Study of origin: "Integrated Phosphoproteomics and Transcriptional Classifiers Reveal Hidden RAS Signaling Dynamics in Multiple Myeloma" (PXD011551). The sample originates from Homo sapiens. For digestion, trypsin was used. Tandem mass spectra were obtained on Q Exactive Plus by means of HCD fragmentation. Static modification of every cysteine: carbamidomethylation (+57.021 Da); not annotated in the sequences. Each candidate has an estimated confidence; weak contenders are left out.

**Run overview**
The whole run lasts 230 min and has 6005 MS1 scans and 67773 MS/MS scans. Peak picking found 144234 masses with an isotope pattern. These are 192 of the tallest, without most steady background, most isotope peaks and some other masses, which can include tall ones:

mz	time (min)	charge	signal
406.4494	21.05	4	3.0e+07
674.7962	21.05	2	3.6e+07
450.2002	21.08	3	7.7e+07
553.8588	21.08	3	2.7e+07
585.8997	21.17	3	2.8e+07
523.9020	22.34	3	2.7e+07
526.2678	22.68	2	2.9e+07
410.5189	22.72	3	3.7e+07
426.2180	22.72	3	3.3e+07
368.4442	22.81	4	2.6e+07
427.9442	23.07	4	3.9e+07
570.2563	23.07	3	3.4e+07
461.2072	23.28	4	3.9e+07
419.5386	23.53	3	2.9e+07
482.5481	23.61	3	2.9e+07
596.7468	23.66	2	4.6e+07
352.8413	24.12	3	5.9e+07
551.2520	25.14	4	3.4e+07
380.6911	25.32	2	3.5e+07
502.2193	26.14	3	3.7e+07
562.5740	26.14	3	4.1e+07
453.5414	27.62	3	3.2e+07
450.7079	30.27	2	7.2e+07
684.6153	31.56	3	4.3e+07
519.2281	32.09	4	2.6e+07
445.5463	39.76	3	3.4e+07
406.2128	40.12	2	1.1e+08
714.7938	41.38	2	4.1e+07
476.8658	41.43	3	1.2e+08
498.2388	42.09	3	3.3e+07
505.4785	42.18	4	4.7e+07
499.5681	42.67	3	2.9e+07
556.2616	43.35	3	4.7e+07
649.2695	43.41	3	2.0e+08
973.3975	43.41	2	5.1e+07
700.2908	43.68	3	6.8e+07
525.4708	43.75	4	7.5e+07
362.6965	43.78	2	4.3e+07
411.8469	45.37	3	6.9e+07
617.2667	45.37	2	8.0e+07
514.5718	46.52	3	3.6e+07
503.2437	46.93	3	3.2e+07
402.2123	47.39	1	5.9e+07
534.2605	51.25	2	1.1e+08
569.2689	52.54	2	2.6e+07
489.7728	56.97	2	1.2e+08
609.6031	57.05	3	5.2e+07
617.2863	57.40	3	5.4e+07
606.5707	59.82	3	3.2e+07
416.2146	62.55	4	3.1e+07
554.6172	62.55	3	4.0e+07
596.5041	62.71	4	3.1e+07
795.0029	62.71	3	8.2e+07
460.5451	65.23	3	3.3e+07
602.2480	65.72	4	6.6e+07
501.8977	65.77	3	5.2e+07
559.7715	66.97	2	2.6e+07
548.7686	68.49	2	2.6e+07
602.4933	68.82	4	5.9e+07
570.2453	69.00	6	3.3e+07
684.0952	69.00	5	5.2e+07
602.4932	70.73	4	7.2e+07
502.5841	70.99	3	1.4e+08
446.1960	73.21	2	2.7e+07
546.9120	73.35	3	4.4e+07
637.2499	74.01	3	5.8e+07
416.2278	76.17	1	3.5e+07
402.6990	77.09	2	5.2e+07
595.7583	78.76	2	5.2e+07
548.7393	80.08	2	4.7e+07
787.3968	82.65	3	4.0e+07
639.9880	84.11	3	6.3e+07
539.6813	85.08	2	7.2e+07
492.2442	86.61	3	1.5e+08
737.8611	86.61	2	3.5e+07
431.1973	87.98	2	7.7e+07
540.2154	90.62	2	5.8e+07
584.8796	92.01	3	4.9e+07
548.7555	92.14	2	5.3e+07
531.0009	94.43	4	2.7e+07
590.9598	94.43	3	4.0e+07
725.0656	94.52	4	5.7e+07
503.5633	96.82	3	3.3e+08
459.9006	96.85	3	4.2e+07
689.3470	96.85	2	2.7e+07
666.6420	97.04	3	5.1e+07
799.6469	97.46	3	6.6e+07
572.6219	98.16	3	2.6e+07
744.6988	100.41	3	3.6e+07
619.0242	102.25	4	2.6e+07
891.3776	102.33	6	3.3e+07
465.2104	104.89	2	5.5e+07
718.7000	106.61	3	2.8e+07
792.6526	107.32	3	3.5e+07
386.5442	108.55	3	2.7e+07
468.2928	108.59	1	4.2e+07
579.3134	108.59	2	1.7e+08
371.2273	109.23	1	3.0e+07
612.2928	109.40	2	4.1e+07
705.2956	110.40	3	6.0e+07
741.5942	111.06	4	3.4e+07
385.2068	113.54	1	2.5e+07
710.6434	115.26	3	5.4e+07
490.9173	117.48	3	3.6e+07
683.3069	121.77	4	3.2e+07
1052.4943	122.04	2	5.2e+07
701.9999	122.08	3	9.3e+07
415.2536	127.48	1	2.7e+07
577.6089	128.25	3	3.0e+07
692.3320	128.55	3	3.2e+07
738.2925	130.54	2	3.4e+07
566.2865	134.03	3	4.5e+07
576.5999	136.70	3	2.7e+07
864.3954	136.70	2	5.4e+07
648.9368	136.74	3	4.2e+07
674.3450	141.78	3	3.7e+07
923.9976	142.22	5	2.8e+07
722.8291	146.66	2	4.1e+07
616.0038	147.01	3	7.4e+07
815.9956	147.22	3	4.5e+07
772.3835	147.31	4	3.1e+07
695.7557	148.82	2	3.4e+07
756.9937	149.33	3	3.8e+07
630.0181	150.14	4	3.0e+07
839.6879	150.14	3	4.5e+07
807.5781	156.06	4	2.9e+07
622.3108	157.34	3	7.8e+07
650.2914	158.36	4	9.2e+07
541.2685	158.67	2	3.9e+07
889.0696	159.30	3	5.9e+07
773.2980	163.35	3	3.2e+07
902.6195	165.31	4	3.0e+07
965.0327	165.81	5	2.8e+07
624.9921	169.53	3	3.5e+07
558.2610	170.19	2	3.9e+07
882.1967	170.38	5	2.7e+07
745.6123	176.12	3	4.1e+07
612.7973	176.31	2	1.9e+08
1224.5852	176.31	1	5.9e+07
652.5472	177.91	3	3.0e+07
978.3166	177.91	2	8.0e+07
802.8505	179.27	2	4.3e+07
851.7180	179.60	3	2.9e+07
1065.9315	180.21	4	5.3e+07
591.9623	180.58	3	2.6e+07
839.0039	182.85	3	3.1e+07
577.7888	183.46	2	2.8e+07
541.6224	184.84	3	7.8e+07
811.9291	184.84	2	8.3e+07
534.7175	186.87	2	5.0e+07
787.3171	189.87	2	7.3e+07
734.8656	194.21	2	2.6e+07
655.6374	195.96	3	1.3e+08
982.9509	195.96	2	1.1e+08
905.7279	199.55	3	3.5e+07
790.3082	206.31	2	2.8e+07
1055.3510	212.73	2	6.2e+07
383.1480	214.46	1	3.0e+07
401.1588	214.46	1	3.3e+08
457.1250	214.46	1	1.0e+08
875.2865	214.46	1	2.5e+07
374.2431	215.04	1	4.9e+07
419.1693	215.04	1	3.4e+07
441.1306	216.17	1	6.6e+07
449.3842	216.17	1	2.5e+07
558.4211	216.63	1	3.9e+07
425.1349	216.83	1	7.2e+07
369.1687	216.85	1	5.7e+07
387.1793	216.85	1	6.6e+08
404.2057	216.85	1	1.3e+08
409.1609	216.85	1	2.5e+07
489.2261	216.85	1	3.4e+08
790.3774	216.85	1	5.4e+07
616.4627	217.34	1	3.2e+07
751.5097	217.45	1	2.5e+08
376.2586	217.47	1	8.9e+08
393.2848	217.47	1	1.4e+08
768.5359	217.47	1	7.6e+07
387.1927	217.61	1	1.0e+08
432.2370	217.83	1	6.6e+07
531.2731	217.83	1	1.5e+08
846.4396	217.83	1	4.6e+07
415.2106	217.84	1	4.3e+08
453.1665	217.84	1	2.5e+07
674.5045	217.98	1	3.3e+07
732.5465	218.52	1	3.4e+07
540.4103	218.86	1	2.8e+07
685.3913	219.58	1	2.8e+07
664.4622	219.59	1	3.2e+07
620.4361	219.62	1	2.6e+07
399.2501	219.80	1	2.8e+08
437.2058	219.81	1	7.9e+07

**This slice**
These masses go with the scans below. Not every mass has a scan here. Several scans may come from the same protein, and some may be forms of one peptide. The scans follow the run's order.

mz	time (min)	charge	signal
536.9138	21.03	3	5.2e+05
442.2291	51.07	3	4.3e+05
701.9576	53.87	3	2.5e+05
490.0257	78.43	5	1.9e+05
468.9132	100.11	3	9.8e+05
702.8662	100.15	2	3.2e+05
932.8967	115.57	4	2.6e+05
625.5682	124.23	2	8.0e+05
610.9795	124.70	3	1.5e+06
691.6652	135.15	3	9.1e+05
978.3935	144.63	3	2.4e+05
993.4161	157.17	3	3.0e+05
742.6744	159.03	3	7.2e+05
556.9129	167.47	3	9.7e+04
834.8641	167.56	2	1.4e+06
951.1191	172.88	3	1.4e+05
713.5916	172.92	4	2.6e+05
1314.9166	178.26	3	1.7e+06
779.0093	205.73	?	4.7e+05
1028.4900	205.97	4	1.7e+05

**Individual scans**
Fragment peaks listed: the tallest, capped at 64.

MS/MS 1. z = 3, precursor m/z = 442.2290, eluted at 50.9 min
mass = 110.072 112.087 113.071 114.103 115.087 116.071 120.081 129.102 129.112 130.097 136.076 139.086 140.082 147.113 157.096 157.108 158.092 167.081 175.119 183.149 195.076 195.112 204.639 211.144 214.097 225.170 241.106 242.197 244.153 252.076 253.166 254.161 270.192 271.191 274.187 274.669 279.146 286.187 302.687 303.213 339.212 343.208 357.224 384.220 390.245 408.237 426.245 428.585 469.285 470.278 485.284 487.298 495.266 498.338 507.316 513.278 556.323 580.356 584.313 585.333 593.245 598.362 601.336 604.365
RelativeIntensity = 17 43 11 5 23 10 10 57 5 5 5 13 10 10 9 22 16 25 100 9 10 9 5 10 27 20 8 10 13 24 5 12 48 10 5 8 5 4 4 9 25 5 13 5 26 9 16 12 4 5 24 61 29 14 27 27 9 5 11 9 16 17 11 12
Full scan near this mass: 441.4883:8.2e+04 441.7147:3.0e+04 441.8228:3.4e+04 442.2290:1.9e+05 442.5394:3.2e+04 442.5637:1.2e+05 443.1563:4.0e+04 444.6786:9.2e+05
Ion assignments: y1 at 175.119, y4 at 487.298, b2 at 270.192, imm R-NH3 at 112.087, b5-H3PO4 at 513.278, y3 at 390.245, b3-H2O at 339.212, y1-H2O at 157.108, b5-H2O at 593.245, y1-NH3 at 158.092, b4-H3PO4 at 426.245, y4 2+ at 244.153, b3 at 357.224, y5-NH3 at 584.313, y5 at 601.336, a2 at 242.197, y2 at 303.213, b2-NH3 at 253.166, a1 at 129.112, y2-NH3 at 286.187, y4-H2O at 469.285
Best match: RLSS[Phospho]SLNPSKR [medium]; alternatively RLSSS[Phospho]LNPSKR [very low]; alternatively RLS[Phospho]SSLNPSKR [very low]
The peaks do not settle the modification site.
Protein: Serine/threonine-protein kinase ATR (ATR, Q13535)

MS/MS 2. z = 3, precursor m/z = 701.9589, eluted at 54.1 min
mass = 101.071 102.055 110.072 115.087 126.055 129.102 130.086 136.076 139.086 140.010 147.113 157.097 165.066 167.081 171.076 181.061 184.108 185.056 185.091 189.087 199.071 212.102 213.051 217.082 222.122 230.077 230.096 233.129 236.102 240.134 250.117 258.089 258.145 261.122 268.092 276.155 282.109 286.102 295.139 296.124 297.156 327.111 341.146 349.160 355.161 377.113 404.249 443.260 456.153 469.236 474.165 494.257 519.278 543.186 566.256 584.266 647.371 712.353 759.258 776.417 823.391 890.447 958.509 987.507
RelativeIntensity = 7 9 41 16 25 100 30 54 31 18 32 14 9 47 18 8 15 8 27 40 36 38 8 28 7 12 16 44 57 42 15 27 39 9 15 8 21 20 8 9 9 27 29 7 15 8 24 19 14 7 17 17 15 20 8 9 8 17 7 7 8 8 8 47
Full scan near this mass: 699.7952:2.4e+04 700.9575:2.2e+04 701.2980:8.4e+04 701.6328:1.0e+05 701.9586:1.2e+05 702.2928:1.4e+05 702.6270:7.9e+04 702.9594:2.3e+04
Ion assignments: y1-H2O at 129.102, imm Y at 136.076, y8 at 987.507, a2 at 189.087, y2-H2O at 258.145, b2-H2O at 199.071, y1 at 147.113, y1-NH3 at 130.086, int. PNE at 341.146, b2 at 217.082, y3 at 404.249, b5-H3PO4 at 543.186, b3-H3PO4 at 286.102, int. PCES at 474.165, y8 2+ at 494.257, y4 at 519.278, int. PNEKD at 584.266, imm E at 102.055, y2 at 276.155, int. CES at 377.113, y5 at 647.371, int. PNEK at 469.236, b7-H3PO4 at 759.258, y6 at 776.417
Best match: SES[Phospho]PCESPYPNEKDKEK [medium]; alternatively SESPCES[Phospho]PYPNEKDKEK [very low]; alternatively S[Phospho]ESPCESPYPNEKDKEK [very low]
The peaks do not settle the modification site.
Protein: THO complex subunit 2 (THOC2, Q8NI27)

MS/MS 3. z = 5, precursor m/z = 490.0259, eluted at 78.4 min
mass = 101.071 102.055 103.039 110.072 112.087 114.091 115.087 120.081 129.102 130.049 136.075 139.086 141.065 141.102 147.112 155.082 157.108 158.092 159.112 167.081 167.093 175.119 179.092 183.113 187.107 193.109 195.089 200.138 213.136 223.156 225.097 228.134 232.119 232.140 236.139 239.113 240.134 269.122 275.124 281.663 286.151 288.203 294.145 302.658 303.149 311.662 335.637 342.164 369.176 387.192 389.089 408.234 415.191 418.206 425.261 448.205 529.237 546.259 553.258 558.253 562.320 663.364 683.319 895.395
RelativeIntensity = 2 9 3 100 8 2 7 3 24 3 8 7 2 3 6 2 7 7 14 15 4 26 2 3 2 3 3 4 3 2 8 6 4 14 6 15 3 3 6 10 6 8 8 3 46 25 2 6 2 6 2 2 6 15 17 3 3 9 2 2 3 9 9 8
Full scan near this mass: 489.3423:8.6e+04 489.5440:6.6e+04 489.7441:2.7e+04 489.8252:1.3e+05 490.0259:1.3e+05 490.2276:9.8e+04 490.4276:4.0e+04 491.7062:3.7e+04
Ion assignments: imm H at 110.072, y1 at 175.119, y4 at 418.206, y2 at 232.140, imm E at 102.055, y6 at 683.319, y5 at 546.259, imm R-NH3 at 112.087, y8 at 895.395, y1-NH3 at 158.092, y1-H2O at 157.108, b3 at 387.192, y6 2+ at 342.164, y5-NH3 at 529.237, y8 2+ at 448.205, b2-H2O at 240.134, b5-H2O at 553.258, imm Q at 101.071, y10-H3PO4 2+ at 558.253, b3-H2O at 369.176
Best match: KEEPSPLNLSHHT[Phospho]PDHQGEGR via the M+1 peak [medium]; alternatively KEEPS[Phospho]PLNLSHHTPDHQGEGR via the M+1 peak [very low]
The peaks do not settle the modification site.
Protein: Ataxin-1-like (ATXN1L, P0C7T5)

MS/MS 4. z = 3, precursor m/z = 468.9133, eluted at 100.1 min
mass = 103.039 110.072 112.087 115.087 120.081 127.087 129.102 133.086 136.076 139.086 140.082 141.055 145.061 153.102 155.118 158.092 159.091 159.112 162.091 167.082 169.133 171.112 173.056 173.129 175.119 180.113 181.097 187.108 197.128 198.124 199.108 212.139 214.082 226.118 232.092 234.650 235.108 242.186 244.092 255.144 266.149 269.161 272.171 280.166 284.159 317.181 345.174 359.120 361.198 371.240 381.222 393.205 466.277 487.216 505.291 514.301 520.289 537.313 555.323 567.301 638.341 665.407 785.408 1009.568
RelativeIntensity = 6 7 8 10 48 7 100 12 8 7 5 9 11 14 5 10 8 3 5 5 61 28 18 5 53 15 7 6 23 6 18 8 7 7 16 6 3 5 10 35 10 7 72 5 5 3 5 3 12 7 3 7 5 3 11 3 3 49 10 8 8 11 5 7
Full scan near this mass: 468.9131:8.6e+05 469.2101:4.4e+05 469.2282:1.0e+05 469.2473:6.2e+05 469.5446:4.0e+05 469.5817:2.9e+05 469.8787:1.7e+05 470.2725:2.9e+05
Ion assignments: y2 at 272.171, y1 at 175.119, y5-H3PO4 at 537.313, y2-NH3 at 255.144, a2 at 171.112, b2 at 199.108, int. SGS at 232.092, y10-H3PO4 2+ at 505.291, y6-H3PO4 at 665.407, int. PVS-H2O at 266.149, y1-NH3 at 158.092, imm R-NH3 at 112.087, y10-H3PO4 at 1009.568, int. SGS-H2O at 214.082, y5-H3PO4 2+ at 269.161, y3 at 371.240, b2-H2O at 181.097, y4 2+ at 234.650, int. PVS at 284.159, int. SGSL at 345.174, b3-H2O at 280.166
Best match: TPVSGSLKS[Phospho]PVPR [fairly high]
Protein: THO complex subunit 2 (THOC2, Q8NI27)

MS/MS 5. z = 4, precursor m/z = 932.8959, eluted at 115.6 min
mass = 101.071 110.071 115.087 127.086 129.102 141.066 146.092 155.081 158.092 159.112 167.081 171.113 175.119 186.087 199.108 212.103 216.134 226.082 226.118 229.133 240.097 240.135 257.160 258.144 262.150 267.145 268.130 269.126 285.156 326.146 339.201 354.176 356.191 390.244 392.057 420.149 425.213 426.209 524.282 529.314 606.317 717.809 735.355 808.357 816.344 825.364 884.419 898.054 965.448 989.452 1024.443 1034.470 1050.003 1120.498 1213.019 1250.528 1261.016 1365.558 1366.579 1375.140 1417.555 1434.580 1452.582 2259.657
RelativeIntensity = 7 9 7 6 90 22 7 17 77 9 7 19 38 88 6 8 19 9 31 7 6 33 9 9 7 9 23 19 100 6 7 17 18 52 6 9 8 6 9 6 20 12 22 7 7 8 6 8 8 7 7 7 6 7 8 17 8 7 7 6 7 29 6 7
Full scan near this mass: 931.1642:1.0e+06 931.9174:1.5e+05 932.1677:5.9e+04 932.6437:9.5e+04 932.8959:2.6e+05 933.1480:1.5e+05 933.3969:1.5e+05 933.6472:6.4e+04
Ion assignments: b3 at 285.156, b2 at 186.087, a2 at 158.092, y3 at 390.244, y1 at 175.119, int. VAS-H2O at 240.135, b3-NH3 at 268.130, y6 at 735.355, y5 at 606.317, int. AV at 171.113, int. SK at 216.134, b4 at 356.191, int. GP at 155.081, int. VAS at 258.144, b3-H2O at 267.145, a3 at 257.160, b6-H2O at 524.282, b5-H2O at 425.213, y8 at 965.448, int. GPG at 212.103, y24-H3PO4 2+ at 1261.016, imm Q at 101.071, y2 at 262.150, y9-H3PO4 at 1034.470, int. NGPG at 326.146, int. GP-CO at 127.086
Best match: NAVASVQNGPGGGPSSSS[Phospho]IGSASKSDESS[Phospho]TEETDKSR via the M+1 peak [very low]; alternatively NAVASVQNGPGGGPSSS[Phospho]SIGSASKSDESS[Phospho]TEETDKSR via the M+1 peak [very low]; alternatively NAVASVQNGPGGGPS[Phospho]SSSIGSASKSDESS[Phospho]TEETDKSR via the M+1 peak [very low]; alternatively NAVASVQNGPGGGPSS[Phospho]SSIGSASKSDESS[Phospho]TEETDKSR via the M+1 peak [very low]
The peaks do not settle the modification site.
Protein: THO complex subunit 2 (THOC2, Q8NI27), if the peptide is right

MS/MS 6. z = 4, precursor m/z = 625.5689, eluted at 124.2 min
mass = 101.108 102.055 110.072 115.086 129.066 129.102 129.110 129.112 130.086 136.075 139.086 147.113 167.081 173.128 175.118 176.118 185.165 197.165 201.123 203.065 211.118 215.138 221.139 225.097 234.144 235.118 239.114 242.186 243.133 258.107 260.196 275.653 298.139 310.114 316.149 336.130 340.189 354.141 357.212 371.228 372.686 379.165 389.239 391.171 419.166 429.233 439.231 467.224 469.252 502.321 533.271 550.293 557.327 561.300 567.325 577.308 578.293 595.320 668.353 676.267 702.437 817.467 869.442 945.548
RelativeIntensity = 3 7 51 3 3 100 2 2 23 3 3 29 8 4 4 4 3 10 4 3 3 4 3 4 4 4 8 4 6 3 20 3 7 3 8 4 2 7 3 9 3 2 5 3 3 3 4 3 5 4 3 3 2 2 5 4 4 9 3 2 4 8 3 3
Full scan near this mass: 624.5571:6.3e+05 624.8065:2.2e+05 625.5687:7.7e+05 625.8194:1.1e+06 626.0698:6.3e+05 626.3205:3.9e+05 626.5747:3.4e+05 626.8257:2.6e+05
Ion assignments: y1-H2O at 129.102, imm H at 110.072, y1 at 147.113, y1-NH3 at 130.086, y2 at 260.196, b5 at 595.320, y3-H2O at 371.228, y7 at 817.467, int. DSL at 316.149, imm E at 102.055, int. DTH at 354.141, int. DSL-H2O at 298.139, a5 at 567.325, y3 at 389.239, b2 at 242.186, b5-H2O at 577.308, y6 at 702.437, b5-NH3 at 578.293, int. DTH-H2O at 336.130, y4 at 502.321, a1 at 101.108, b3 at 357.212, int. DSLI at 429.233, int. IDTH at 467.224, b3-NH3 at 340.189
Best match: KIDTHPS[Phospho]PSHSSTVKDSLIELK [low]; alternatively KIDTHPSPSHS[Phospho]STVKDSLIELK [very low]; alternatively KIDTHPSPS[Phospho]HSSTVKDSLIELK [very low]; alternatively KIDTHPSPSHSS[Phospho]TVKDSLIELK [very low]
The peaks do not settle the modification site.
Protein: THO complex subunit 2 (THOC2, Q8NI27), if the peptide is right

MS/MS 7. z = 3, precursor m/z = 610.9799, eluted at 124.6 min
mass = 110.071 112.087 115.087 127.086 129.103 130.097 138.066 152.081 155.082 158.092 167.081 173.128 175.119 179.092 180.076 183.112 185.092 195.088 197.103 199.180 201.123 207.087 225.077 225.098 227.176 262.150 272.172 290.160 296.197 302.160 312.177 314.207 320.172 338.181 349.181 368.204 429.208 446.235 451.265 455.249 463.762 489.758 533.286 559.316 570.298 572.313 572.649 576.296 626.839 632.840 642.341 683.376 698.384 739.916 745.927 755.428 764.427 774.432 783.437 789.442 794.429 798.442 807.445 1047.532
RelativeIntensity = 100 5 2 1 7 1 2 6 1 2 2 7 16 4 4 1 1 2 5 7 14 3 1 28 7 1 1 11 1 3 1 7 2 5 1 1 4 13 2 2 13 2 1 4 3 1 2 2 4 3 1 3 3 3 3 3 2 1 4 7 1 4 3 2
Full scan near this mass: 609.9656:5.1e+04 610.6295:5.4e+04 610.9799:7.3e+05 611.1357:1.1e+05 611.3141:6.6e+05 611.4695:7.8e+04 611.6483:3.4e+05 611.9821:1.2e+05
Ion assignments: imm H at 110.071, b2 at 225.098, y1 at 175.119, int. SL at 201.123, y4 at 446.235, y8 2+ at 463.762, int. LL at 227.176, int. SL-CO at 173.128, int. LL-CO at 199.180, int. SLL at 314.207, a2 at 197.103, b3 at 338.181, imm R-NH3 at 112.087, y5 at 559.316, y4-NH3 at 429.208, y15-H3PO4 2+ at 798.442, b2-H2O at 207.087, b4 at 451.265, int. PS-H2O at 167.081, y8-NH3 2+ at 455.249, b3-H2O at 320.172, y1-NH3 at 158.092, int. PNR at 368.204, y3 at 349.181, int. PS at 185.092, y2 at 262.150, int. SLL-H2O at 296.197, int. SL-H2O at 183.112
Best match: HSLLLSSS[Phospho]PNRIPSSR [medium]; alternatively HSLLLS[Phospho]SSPNRIPSSR [very low]; alternatively HSLLLSS[Phospho]SPNRIPSSR [very low]
The peaks do not settle the modification site.
Protein: Isoform 3 of PABIR family member 2 (PABIR2, Q7Z309-3) (or a close relative)

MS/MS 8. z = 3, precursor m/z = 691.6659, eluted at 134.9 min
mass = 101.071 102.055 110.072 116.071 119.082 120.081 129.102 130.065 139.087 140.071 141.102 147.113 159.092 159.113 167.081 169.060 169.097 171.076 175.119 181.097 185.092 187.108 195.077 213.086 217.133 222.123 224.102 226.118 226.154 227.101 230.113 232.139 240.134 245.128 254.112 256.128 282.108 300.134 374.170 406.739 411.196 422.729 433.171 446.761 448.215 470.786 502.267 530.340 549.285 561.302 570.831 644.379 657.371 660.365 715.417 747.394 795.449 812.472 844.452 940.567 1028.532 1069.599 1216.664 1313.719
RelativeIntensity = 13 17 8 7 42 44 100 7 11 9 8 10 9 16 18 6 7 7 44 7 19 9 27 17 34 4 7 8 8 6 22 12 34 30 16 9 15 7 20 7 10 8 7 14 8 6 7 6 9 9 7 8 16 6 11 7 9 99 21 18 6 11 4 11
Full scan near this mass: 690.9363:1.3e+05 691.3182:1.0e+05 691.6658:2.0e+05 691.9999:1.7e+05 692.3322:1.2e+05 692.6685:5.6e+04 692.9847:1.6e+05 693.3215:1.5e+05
Ion assignments: y7 at 812.472, imm F at 120.081, y1 at 175.119, b2 at 230.113, int. PFE at 374.170, y8 at 940.567, b2-NH3 at 213.086, imm E at 102.055, y11 2+ at 657.371, imm Q at 101.071, y9 at 1069.599, y6 at 715.417, y11 at 1313.719, int. PANQ at 411.196, y7-NH3 at 795.449, y5 at 644.379, int. PFEK at 502.267, y7 2+ at 406.739, y8 2+ at 470.786, y4 at 530.340, y10 at 1216.664
Best match: TQS[Phospho]TFDPFEKPANQVKR [medium]; alternatively TQST[Phospho]FDPFEKPANQVKR [very low]
The peaks do not settle the modification site.
Protein: Cyclin-dependent kinase 14 (CDK14, O94921)

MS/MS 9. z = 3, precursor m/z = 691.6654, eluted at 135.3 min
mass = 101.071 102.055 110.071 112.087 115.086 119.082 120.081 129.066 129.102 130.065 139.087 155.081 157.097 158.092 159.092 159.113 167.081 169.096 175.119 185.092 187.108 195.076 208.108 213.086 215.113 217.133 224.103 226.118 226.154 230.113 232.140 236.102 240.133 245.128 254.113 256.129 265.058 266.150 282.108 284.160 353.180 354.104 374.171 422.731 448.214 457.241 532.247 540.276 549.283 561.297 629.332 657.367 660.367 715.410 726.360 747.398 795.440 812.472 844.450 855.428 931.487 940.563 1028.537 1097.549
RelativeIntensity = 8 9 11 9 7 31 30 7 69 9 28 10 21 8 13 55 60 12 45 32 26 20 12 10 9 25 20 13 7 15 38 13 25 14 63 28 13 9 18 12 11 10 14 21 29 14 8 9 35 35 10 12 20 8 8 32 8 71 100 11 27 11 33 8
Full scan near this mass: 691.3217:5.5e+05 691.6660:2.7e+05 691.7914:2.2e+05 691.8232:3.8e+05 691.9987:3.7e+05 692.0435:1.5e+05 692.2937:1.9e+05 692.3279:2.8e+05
Ion assignments: y7 at 812.472, y1 at 175.119, imm F at 120.081, b2 at 230.113, y11 2+ at 657.367, y8 at 940.563, b2-NH3 at 213.086, imm E at 102.055, imm R-NH3 at 112.087, imm Q at 101.071, y7-NH3 at 795.440, y1-NH3 at 158.092, y6 at 715.410
Best match: TQS[Phospho]TFDPFEKPANQVKR [medium]; alternatively TQST[Phospho]FDPFEKPANQVKR [very low]
The peaks do not settle the modification site.
Protein: Cyclin-dependent kinase 14 (CDK14, O94921)

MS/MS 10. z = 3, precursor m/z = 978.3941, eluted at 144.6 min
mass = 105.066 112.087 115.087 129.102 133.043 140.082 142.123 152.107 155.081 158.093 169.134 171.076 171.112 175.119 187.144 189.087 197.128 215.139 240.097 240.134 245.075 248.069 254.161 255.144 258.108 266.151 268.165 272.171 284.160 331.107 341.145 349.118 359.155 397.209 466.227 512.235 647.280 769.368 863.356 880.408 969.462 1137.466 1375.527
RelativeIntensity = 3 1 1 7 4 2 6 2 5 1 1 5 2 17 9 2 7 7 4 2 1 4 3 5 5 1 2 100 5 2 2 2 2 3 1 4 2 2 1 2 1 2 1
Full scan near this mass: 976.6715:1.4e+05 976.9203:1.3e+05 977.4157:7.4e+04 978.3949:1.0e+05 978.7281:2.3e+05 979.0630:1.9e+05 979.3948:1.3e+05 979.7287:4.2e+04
Ion assignments: y2 at 272.171, y1 at 175.119, a2 at 187.144, b2 at 215.139, b2-H2O at 197.128, y2-NH3 at 255.144, b3-H2O at 284.160, int. TS-H2O at 171.076, int. PG at 155.081, int. PGLED at 512.235, imm C(cam) at 133.043, int. SC at 248.069, y2-H2O at 254.161, int. PGLE at 397.209, y5 at 647.280, int. PGL at 268.165, int. TSC-H2O at 331.107, int. TS at 189.087, int. GL at 171.112, int. TSC at 349.118, y1-NH3 at 158.093, y7 at 863.356, imm R-NH3 at 112.087, int. ED at 245.075
Best match: LTSCTPGLEDEKEAS[Phospho]ENETDMEDPR [low]; alternatively LTSCT[Phospho]PGLEDEKEASENETDMEDPR [very low]; alternatively LTS[Phospho]CTPGLEDEKEASENETDMEDPR [very low]
The peaks do not settle the modification site.
Protein: Nesprin-2 (SYNE2, Q8WXH0)

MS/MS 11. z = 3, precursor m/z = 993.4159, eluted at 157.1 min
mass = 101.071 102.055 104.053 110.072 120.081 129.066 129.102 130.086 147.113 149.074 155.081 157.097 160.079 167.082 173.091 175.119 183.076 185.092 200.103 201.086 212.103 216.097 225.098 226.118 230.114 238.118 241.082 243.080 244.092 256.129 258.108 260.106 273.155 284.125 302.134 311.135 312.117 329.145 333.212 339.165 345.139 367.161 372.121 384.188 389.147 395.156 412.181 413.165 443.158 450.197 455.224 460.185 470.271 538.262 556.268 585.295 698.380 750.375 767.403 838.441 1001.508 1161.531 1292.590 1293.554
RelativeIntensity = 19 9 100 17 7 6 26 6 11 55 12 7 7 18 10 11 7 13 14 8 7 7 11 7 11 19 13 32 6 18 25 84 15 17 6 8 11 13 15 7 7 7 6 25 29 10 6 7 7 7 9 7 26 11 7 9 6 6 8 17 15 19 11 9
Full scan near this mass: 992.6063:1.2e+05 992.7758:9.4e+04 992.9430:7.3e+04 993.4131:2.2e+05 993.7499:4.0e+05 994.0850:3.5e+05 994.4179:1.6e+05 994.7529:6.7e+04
Ion assignments: imm M at 104.053, b2 at 260.106, b2-NH3 at 243.080, b3 at 389.147, y4 at 470.271, y1-H2O at 129.102, int. PSAQ at 384.188, int. QE at 258.108, int. PSA-H2O at 238.118, y10-H3PO4 at 1161.531, imm Q at 101.071, int. PSA at 256.129, int. PS-H2O at 167.082, y8-H3PO4 at 838.441, int. EAT-H2O at 284.125, imm H at 110.072, y3 at 333.212, y9-H3PO4 at 1001.508, int. AQ at 200.103, int. QEA at 329.145, int. PS at 185.092, int. AT-H2O at 155.081, y1 at 147.113, int. TQ at 230.114, int. HS at 225.098, int. AT at 173.091, y5 at 585.295, int. PSAQA at 455.224, imm E at 102.055, y7-H3PO4 at 767.403, int. EA at 201.086, int. QEA-H2O at 311.135, int. TQ-H2O at 212.103, int. PS-CO at 157.097, b4-NH3 at 443.158, int. TN at 216.097, int. PSAQAT at 556.268, int. EA-H2O at 183.076, b4 at 460.185, int. TNE at 345.139, y6 at 698.380, int. NE at 244.092, int. EAT at 302.134, y1-NH3 at 130.086, b3-NH3 at 372.121
Best match: MQEATPSAQATNETQMCYAS[Phospho]LDHSVK [high]
Protein: T-cell receptor-associated transmembrane adapter 1 (TRAT1, Q6PIZ9)

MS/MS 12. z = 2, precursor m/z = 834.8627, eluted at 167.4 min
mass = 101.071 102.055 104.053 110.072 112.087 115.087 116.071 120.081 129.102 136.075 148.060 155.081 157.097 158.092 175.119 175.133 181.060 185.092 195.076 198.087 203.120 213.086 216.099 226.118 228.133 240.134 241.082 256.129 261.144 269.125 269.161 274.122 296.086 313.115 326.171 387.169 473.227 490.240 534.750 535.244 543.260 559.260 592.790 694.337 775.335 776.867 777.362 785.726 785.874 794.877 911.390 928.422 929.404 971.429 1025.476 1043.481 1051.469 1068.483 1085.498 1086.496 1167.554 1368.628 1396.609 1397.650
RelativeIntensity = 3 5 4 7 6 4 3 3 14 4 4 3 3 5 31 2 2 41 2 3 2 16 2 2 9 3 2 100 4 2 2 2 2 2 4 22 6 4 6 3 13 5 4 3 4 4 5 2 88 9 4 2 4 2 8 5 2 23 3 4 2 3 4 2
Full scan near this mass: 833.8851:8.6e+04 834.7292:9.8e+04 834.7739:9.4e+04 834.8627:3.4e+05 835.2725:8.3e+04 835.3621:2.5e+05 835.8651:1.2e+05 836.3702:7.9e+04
Ion assignments: b3 at 256.129, p-H3PO4 2+ at 785.874, b2 at 185.092, y1 at 175.119, b4 at 387.169, y9-H3PO4 2+ at 543.260, a3 at 228.133, imm R-NH3 at 112.087, y4-H3PO4 at 559.260, imm E at 102.055, y1-NH3 at 158.092, y6-H3PO4 at 775.335, y10-H3PO4 2+ at 592.790, imm M at 104.053, y3 at 490.240, a2 at 157.097, int. PG at 155.081, int. AAM at 274.122
Best match: [Acetyl]-AAAMVPGRSES[Phospho]WER [fairly high]; alternatively [Acetyl]-AAAMVPGRS[Phospho]ESWER [very low]
The peaks do not settle the modification site.
Protein: 5-hydroxymethyl-dUMP N-hydrolase (DNPH1, O43598)

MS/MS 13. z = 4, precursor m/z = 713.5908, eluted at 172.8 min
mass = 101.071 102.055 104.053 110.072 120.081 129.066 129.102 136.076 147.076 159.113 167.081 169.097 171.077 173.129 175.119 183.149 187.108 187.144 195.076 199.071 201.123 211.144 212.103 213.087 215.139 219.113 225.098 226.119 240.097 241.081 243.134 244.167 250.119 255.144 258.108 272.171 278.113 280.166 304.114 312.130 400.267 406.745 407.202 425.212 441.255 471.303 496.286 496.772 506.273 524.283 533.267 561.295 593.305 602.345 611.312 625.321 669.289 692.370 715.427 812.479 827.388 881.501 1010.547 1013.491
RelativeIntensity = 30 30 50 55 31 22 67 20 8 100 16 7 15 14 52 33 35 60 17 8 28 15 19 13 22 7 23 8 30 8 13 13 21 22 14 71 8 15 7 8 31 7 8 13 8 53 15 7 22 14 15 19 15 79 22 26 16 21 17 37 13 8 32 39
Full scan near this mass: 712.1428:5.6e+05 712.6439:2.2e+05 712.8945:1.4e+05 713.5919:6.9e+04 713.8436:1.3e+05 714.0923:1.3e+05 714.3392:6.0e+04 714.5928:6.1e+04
Ion assignments: a2 at 159.113, y5 at 602.345, y2 at 272.171, int. TI-CO at 187.144, imm H at 110.072, y4 at 471.303, y1 at 175.119, imm M at 104.053, b10 at 1013.491, y7 at 812.479, b2 at 187.108, int. PI-CO at 183.149, y9-H3PO4 at 1010.547, y3 at 400.267, int. EQ-H2O at 240.097, imm Q at 101.071, imm E at 102.055, int. IS at 201.123, int. SH at 225.098, y2-NH3 at 255.144, int. TI at 215.139, b6 at 611.312, b5-H2O at 506.273, b7-H2O at 692.370, y6 at 715.427, b6-H2O at 593.305, int. PI at 211.144, a5 at 496.286, b5 at 524.283, int. EQ at 258.108, int. IS-CO at 173.129, int. IE at 243.134, int. ISHS at 425.212, y8-H3PO4 2+ at 441.255, int. SHS at 312.130, y8-H3PO4 at 881.501, int. TSD at 304.114, y7 2+ at 406.745, b2-H2O at 169.097
Best match: SVISHSVTSDMQTIEQES[Phospho]PIMAKPR [high]
Protein: ADP-ribosylation factor GTPase-activating protein 3 (ARFGAP3, Q9NP61)

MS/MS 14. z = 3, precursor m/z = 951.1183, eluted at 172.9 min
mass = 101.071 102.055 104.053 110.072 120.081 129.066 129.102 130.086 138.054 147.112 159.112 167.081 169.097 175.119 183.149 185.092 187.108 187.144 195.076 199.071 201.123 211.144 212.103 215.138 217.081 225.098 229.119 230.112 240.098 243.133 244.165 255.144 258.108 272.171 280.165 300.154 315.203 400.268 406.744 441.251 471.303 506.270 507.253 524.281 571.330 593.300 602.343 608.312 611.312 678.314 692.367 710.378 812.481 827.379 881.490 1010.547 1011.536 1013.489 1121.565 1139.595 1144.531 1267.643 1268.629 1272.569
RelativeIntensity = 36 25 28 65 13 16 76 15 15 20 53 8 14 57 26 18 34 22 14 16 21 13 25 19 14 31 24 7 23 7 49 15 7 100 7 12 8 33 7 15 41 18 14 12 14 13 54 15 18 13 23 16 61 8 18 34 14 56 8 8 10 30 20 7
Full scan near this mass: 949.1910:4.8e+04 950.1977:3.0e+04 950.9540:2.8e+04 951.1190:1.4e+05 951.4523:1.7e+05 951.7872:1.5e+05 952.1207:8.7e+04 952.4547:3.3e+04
The same neutral mass as scan 13, in a different charge state and at about the same time. Recurring here: scan 13's b10, y1, y2, y3, y4, y5, y7 and y7 2+.
Ion assignments: y2 at 272.171, imm H at 110.072, y7 at 812.481, y1 at 175.119, b10 at 1013.489, y5 at 602.343, a2 at 159.112, y4 at 471.303, imm Q at 101.071, b2 at 187.108, y9-H3PO4 at 1010.547, y3 at 400.268, int. SH at 225.098, y11-H3PO4 at 1267.643, imm M at 104.053, int. PI-CO at 183.149, imm E at 102.055, int. QT-H2O at 212.103, int. EQ-H2O at 240.098, b7-H2O at 692.367, int. TI-CO at 187.144, int. IS at 201.123, int. TI at 215.138, b5-H2O at 506.270, b6 at 611.312, b7 at 710.378, y2-NH3 at 255.144, y8-H3PO4 2+ at 441.251, b10 2+ at 507.253, b2-H2O at 169.097, b13-H2O 2+ at 678.314, int. PI at 211.144, b6-H2O at 593.300, b5 at 524.281, b11 at 1144.531, int. EQ at 258.108, y7 2+ at 406.744, int. IE at 243.133, int. QT at 230.112
Best match: SVISHSVTSDMQTIEQES[Phospho]PIMAKPR [high]
Protein: ADP-ribosylation factor GTPase-activating protein 3 (ARFGAP3, Q9NP61)

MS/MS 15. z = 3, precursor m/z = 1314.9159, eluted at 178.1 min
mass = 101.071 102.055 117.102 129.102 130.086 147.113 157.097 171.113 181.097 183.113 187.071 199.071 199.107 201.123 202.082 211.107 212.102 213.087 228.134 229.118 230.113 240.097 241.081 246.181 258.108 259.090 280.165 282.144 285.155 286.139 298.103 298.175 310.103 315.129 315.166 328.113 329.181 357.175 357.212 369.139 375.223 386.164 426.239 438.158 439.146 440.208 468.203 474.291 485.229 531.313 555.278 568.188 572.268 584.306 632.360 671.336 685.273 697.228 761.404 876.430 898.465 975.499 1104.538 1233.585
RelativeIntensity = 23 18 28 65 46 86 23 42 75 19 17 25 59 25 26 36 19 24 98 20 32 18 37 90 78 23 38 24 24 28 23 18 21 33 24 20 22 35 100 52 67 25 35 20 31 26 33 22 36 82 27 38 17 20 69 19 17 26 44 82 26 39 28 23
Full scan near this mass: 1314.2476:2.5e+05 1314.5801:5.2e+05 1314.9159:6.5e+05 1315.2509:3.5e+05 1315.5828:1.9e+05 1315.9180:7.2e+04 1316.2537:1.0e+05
Ion assignments: -
Best match: not identified

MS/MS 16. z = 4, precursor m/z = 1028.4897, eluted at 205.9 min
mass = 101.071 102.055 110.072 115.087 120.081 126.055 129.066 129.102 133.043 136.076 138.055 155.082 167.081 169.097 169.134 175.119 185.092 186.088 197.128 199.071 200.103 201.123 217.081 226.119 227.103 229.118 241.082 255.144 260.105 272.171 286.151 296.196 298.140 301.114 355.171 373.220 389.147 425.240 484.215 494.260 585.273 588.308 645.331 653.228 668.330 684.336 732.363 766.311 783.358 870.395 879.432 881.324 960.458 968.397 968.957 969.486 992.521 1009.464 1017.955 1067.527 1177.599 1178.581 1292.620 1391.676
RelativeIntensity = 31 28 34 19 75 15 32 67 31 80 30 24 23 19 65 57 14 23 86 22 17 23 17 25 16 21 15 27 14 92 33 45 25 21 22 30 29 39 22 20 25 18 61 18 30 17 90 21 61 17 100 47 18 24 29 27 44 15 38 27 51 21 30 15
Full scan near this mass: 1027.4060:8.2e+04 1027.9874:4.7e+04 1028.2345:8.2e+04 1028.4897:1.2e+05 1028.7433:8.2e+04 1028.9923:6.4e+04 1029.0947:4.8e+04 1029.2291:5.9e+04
Ion assignments: y8 at 879.432, y2 at 272.171, y7 at 732.363, int. VP at 197.128, imm F at 120.081, int. VP-CO at 169.134, y6 at 645.331, b7-H3PO4 at 783.358, y1 at 175.119, y11 at 1177.599, int. VPV at 296.196, y9 at 992.521, int. PVVE at 425.240, b19 2+ at 1017.955, b2 at 286.151, imm C(cam) at 133.043, imm Q at 101.071, y12 at 1292.620, b6-H3PO4 at 668.330, y3 at 373.220, int. VEC at 389.147, imm E at 102.055, y2-NH3 at 255.144, int. PVVEC at 585.273, int. GQ at 186.088, int. SP-H2O at 167.081, int. LD-CO at 201.123, b3-H3PO4 at 355.171, b4-H3PO4 at 484.215, int. DGQ at 301.114, int. LD at 229.118, b6 at 766.311, b5 at 653.228, y5 at 588.308, b8-H3PO4 at 870.395, int. PVVECV at 684.336, y13 at 1391.676, int. SP at 185.092, int. CV at 260.105
Best match: RES[Phospho]EALDSPNSKGEGQGLVPVVECVVDGQLFSGSQTPR via the M+2 peak [fairly high]
Protein: Ataxin-1-like (ATXN1L, P0C7T5)

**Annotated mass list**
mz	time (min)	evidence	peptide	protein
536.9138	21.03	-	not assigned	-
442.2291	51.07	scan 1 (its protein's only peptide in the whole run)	RLSS[Phospho]SLNPSKR (site uncertain)	ATR (rests on one peptide)
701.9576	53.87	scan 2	SES[Phospho]PCESPYPNEKDKEK (site uncertain)	THOC2
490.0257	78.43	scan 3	KEEPSPLNLSHHT[Phospho]PDHQGEGR via the M+1 peak (site uncertain)	ATXN1L
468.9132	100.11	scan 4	TPVSGSLKS[Phospho]PVPR	THOC2
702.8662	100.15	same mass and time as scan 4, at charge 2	TPVSGSLKS[Phospho]PVPR	THOC2
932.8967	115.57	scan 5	NAVASVQNGPGGGPSSSS[Phospho]IGSASKSDESS[Phospho]TEETDKSR via the M+1 peak (only a guess)	THOC2, if the peptide is right
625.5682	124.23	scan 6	KIDTHPS[Phospho]PSHSSTVKDSLIELK (only a guess)	THOC2, if the peptide is right
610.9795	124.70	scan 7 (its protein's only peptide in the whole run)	HSLLLSSS[Phospho]PNRIPSSR (site uncertain)	PABIR2 (or a close relative) (rests on one peptide)
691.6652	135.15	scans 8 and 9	TQS[Phospho]TFDPFEKPANQVKR (site uncertain)	CDK14
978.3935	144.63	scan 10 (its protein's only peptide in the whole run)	LTSCTPGLEDEKEAS[Phospho]ENETDMEDPR (site uncertain)	SYNE2 (rests on one peptide)
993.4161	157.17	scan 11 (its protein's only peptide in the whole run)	MQEATPSAQATNETQMCYAS[Phospho]LDHSVK	TRAT1 (rests on one peptide)
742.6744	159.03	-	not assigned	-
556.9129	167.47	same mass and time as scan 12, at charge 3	[Acetyl]-AAAMVPGRSES[Phospho]WER (site uncertain)	DNPH1
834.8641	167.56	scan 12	[Acetyl]-AAAMVPGRSES[Phospho]WER (site uncertain)	DNPH1
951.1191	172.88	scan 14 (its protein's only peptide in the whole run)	SVISHSVTSDMQTIEQES[Phospho]PIMAKPR	ARFGAP3 (rests on one peptide)
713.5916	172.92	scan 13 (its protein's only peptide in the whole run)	SVISHSVTSDMQTIEQES[Phospho]PIMAKPR	ARFGAP3 (rests on one peptide)
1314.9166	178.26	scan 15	not assigned	-
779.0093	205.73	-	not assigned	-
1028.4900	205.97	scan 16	RES[Phospho]EALDSPNSKGEGQGLVPVVECVVDGQLFSGSQTPR via the M+2 peak	ATXN1L

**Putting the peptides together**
- Scans 2 and 4: 2 peptides of THO complex subunit 2 (THOC2, Q8NI27). These scans cover residues 1385-1397 and 1514-1530 of its 1593 residues. Scans 5 and 6 may belong here too.
- Scans 3 and 16: 2 peptides of Ataxin-1-like (ATXN1L, P0C7T5). These scans cover residues 282-319 and 357-377 of its 689 residues.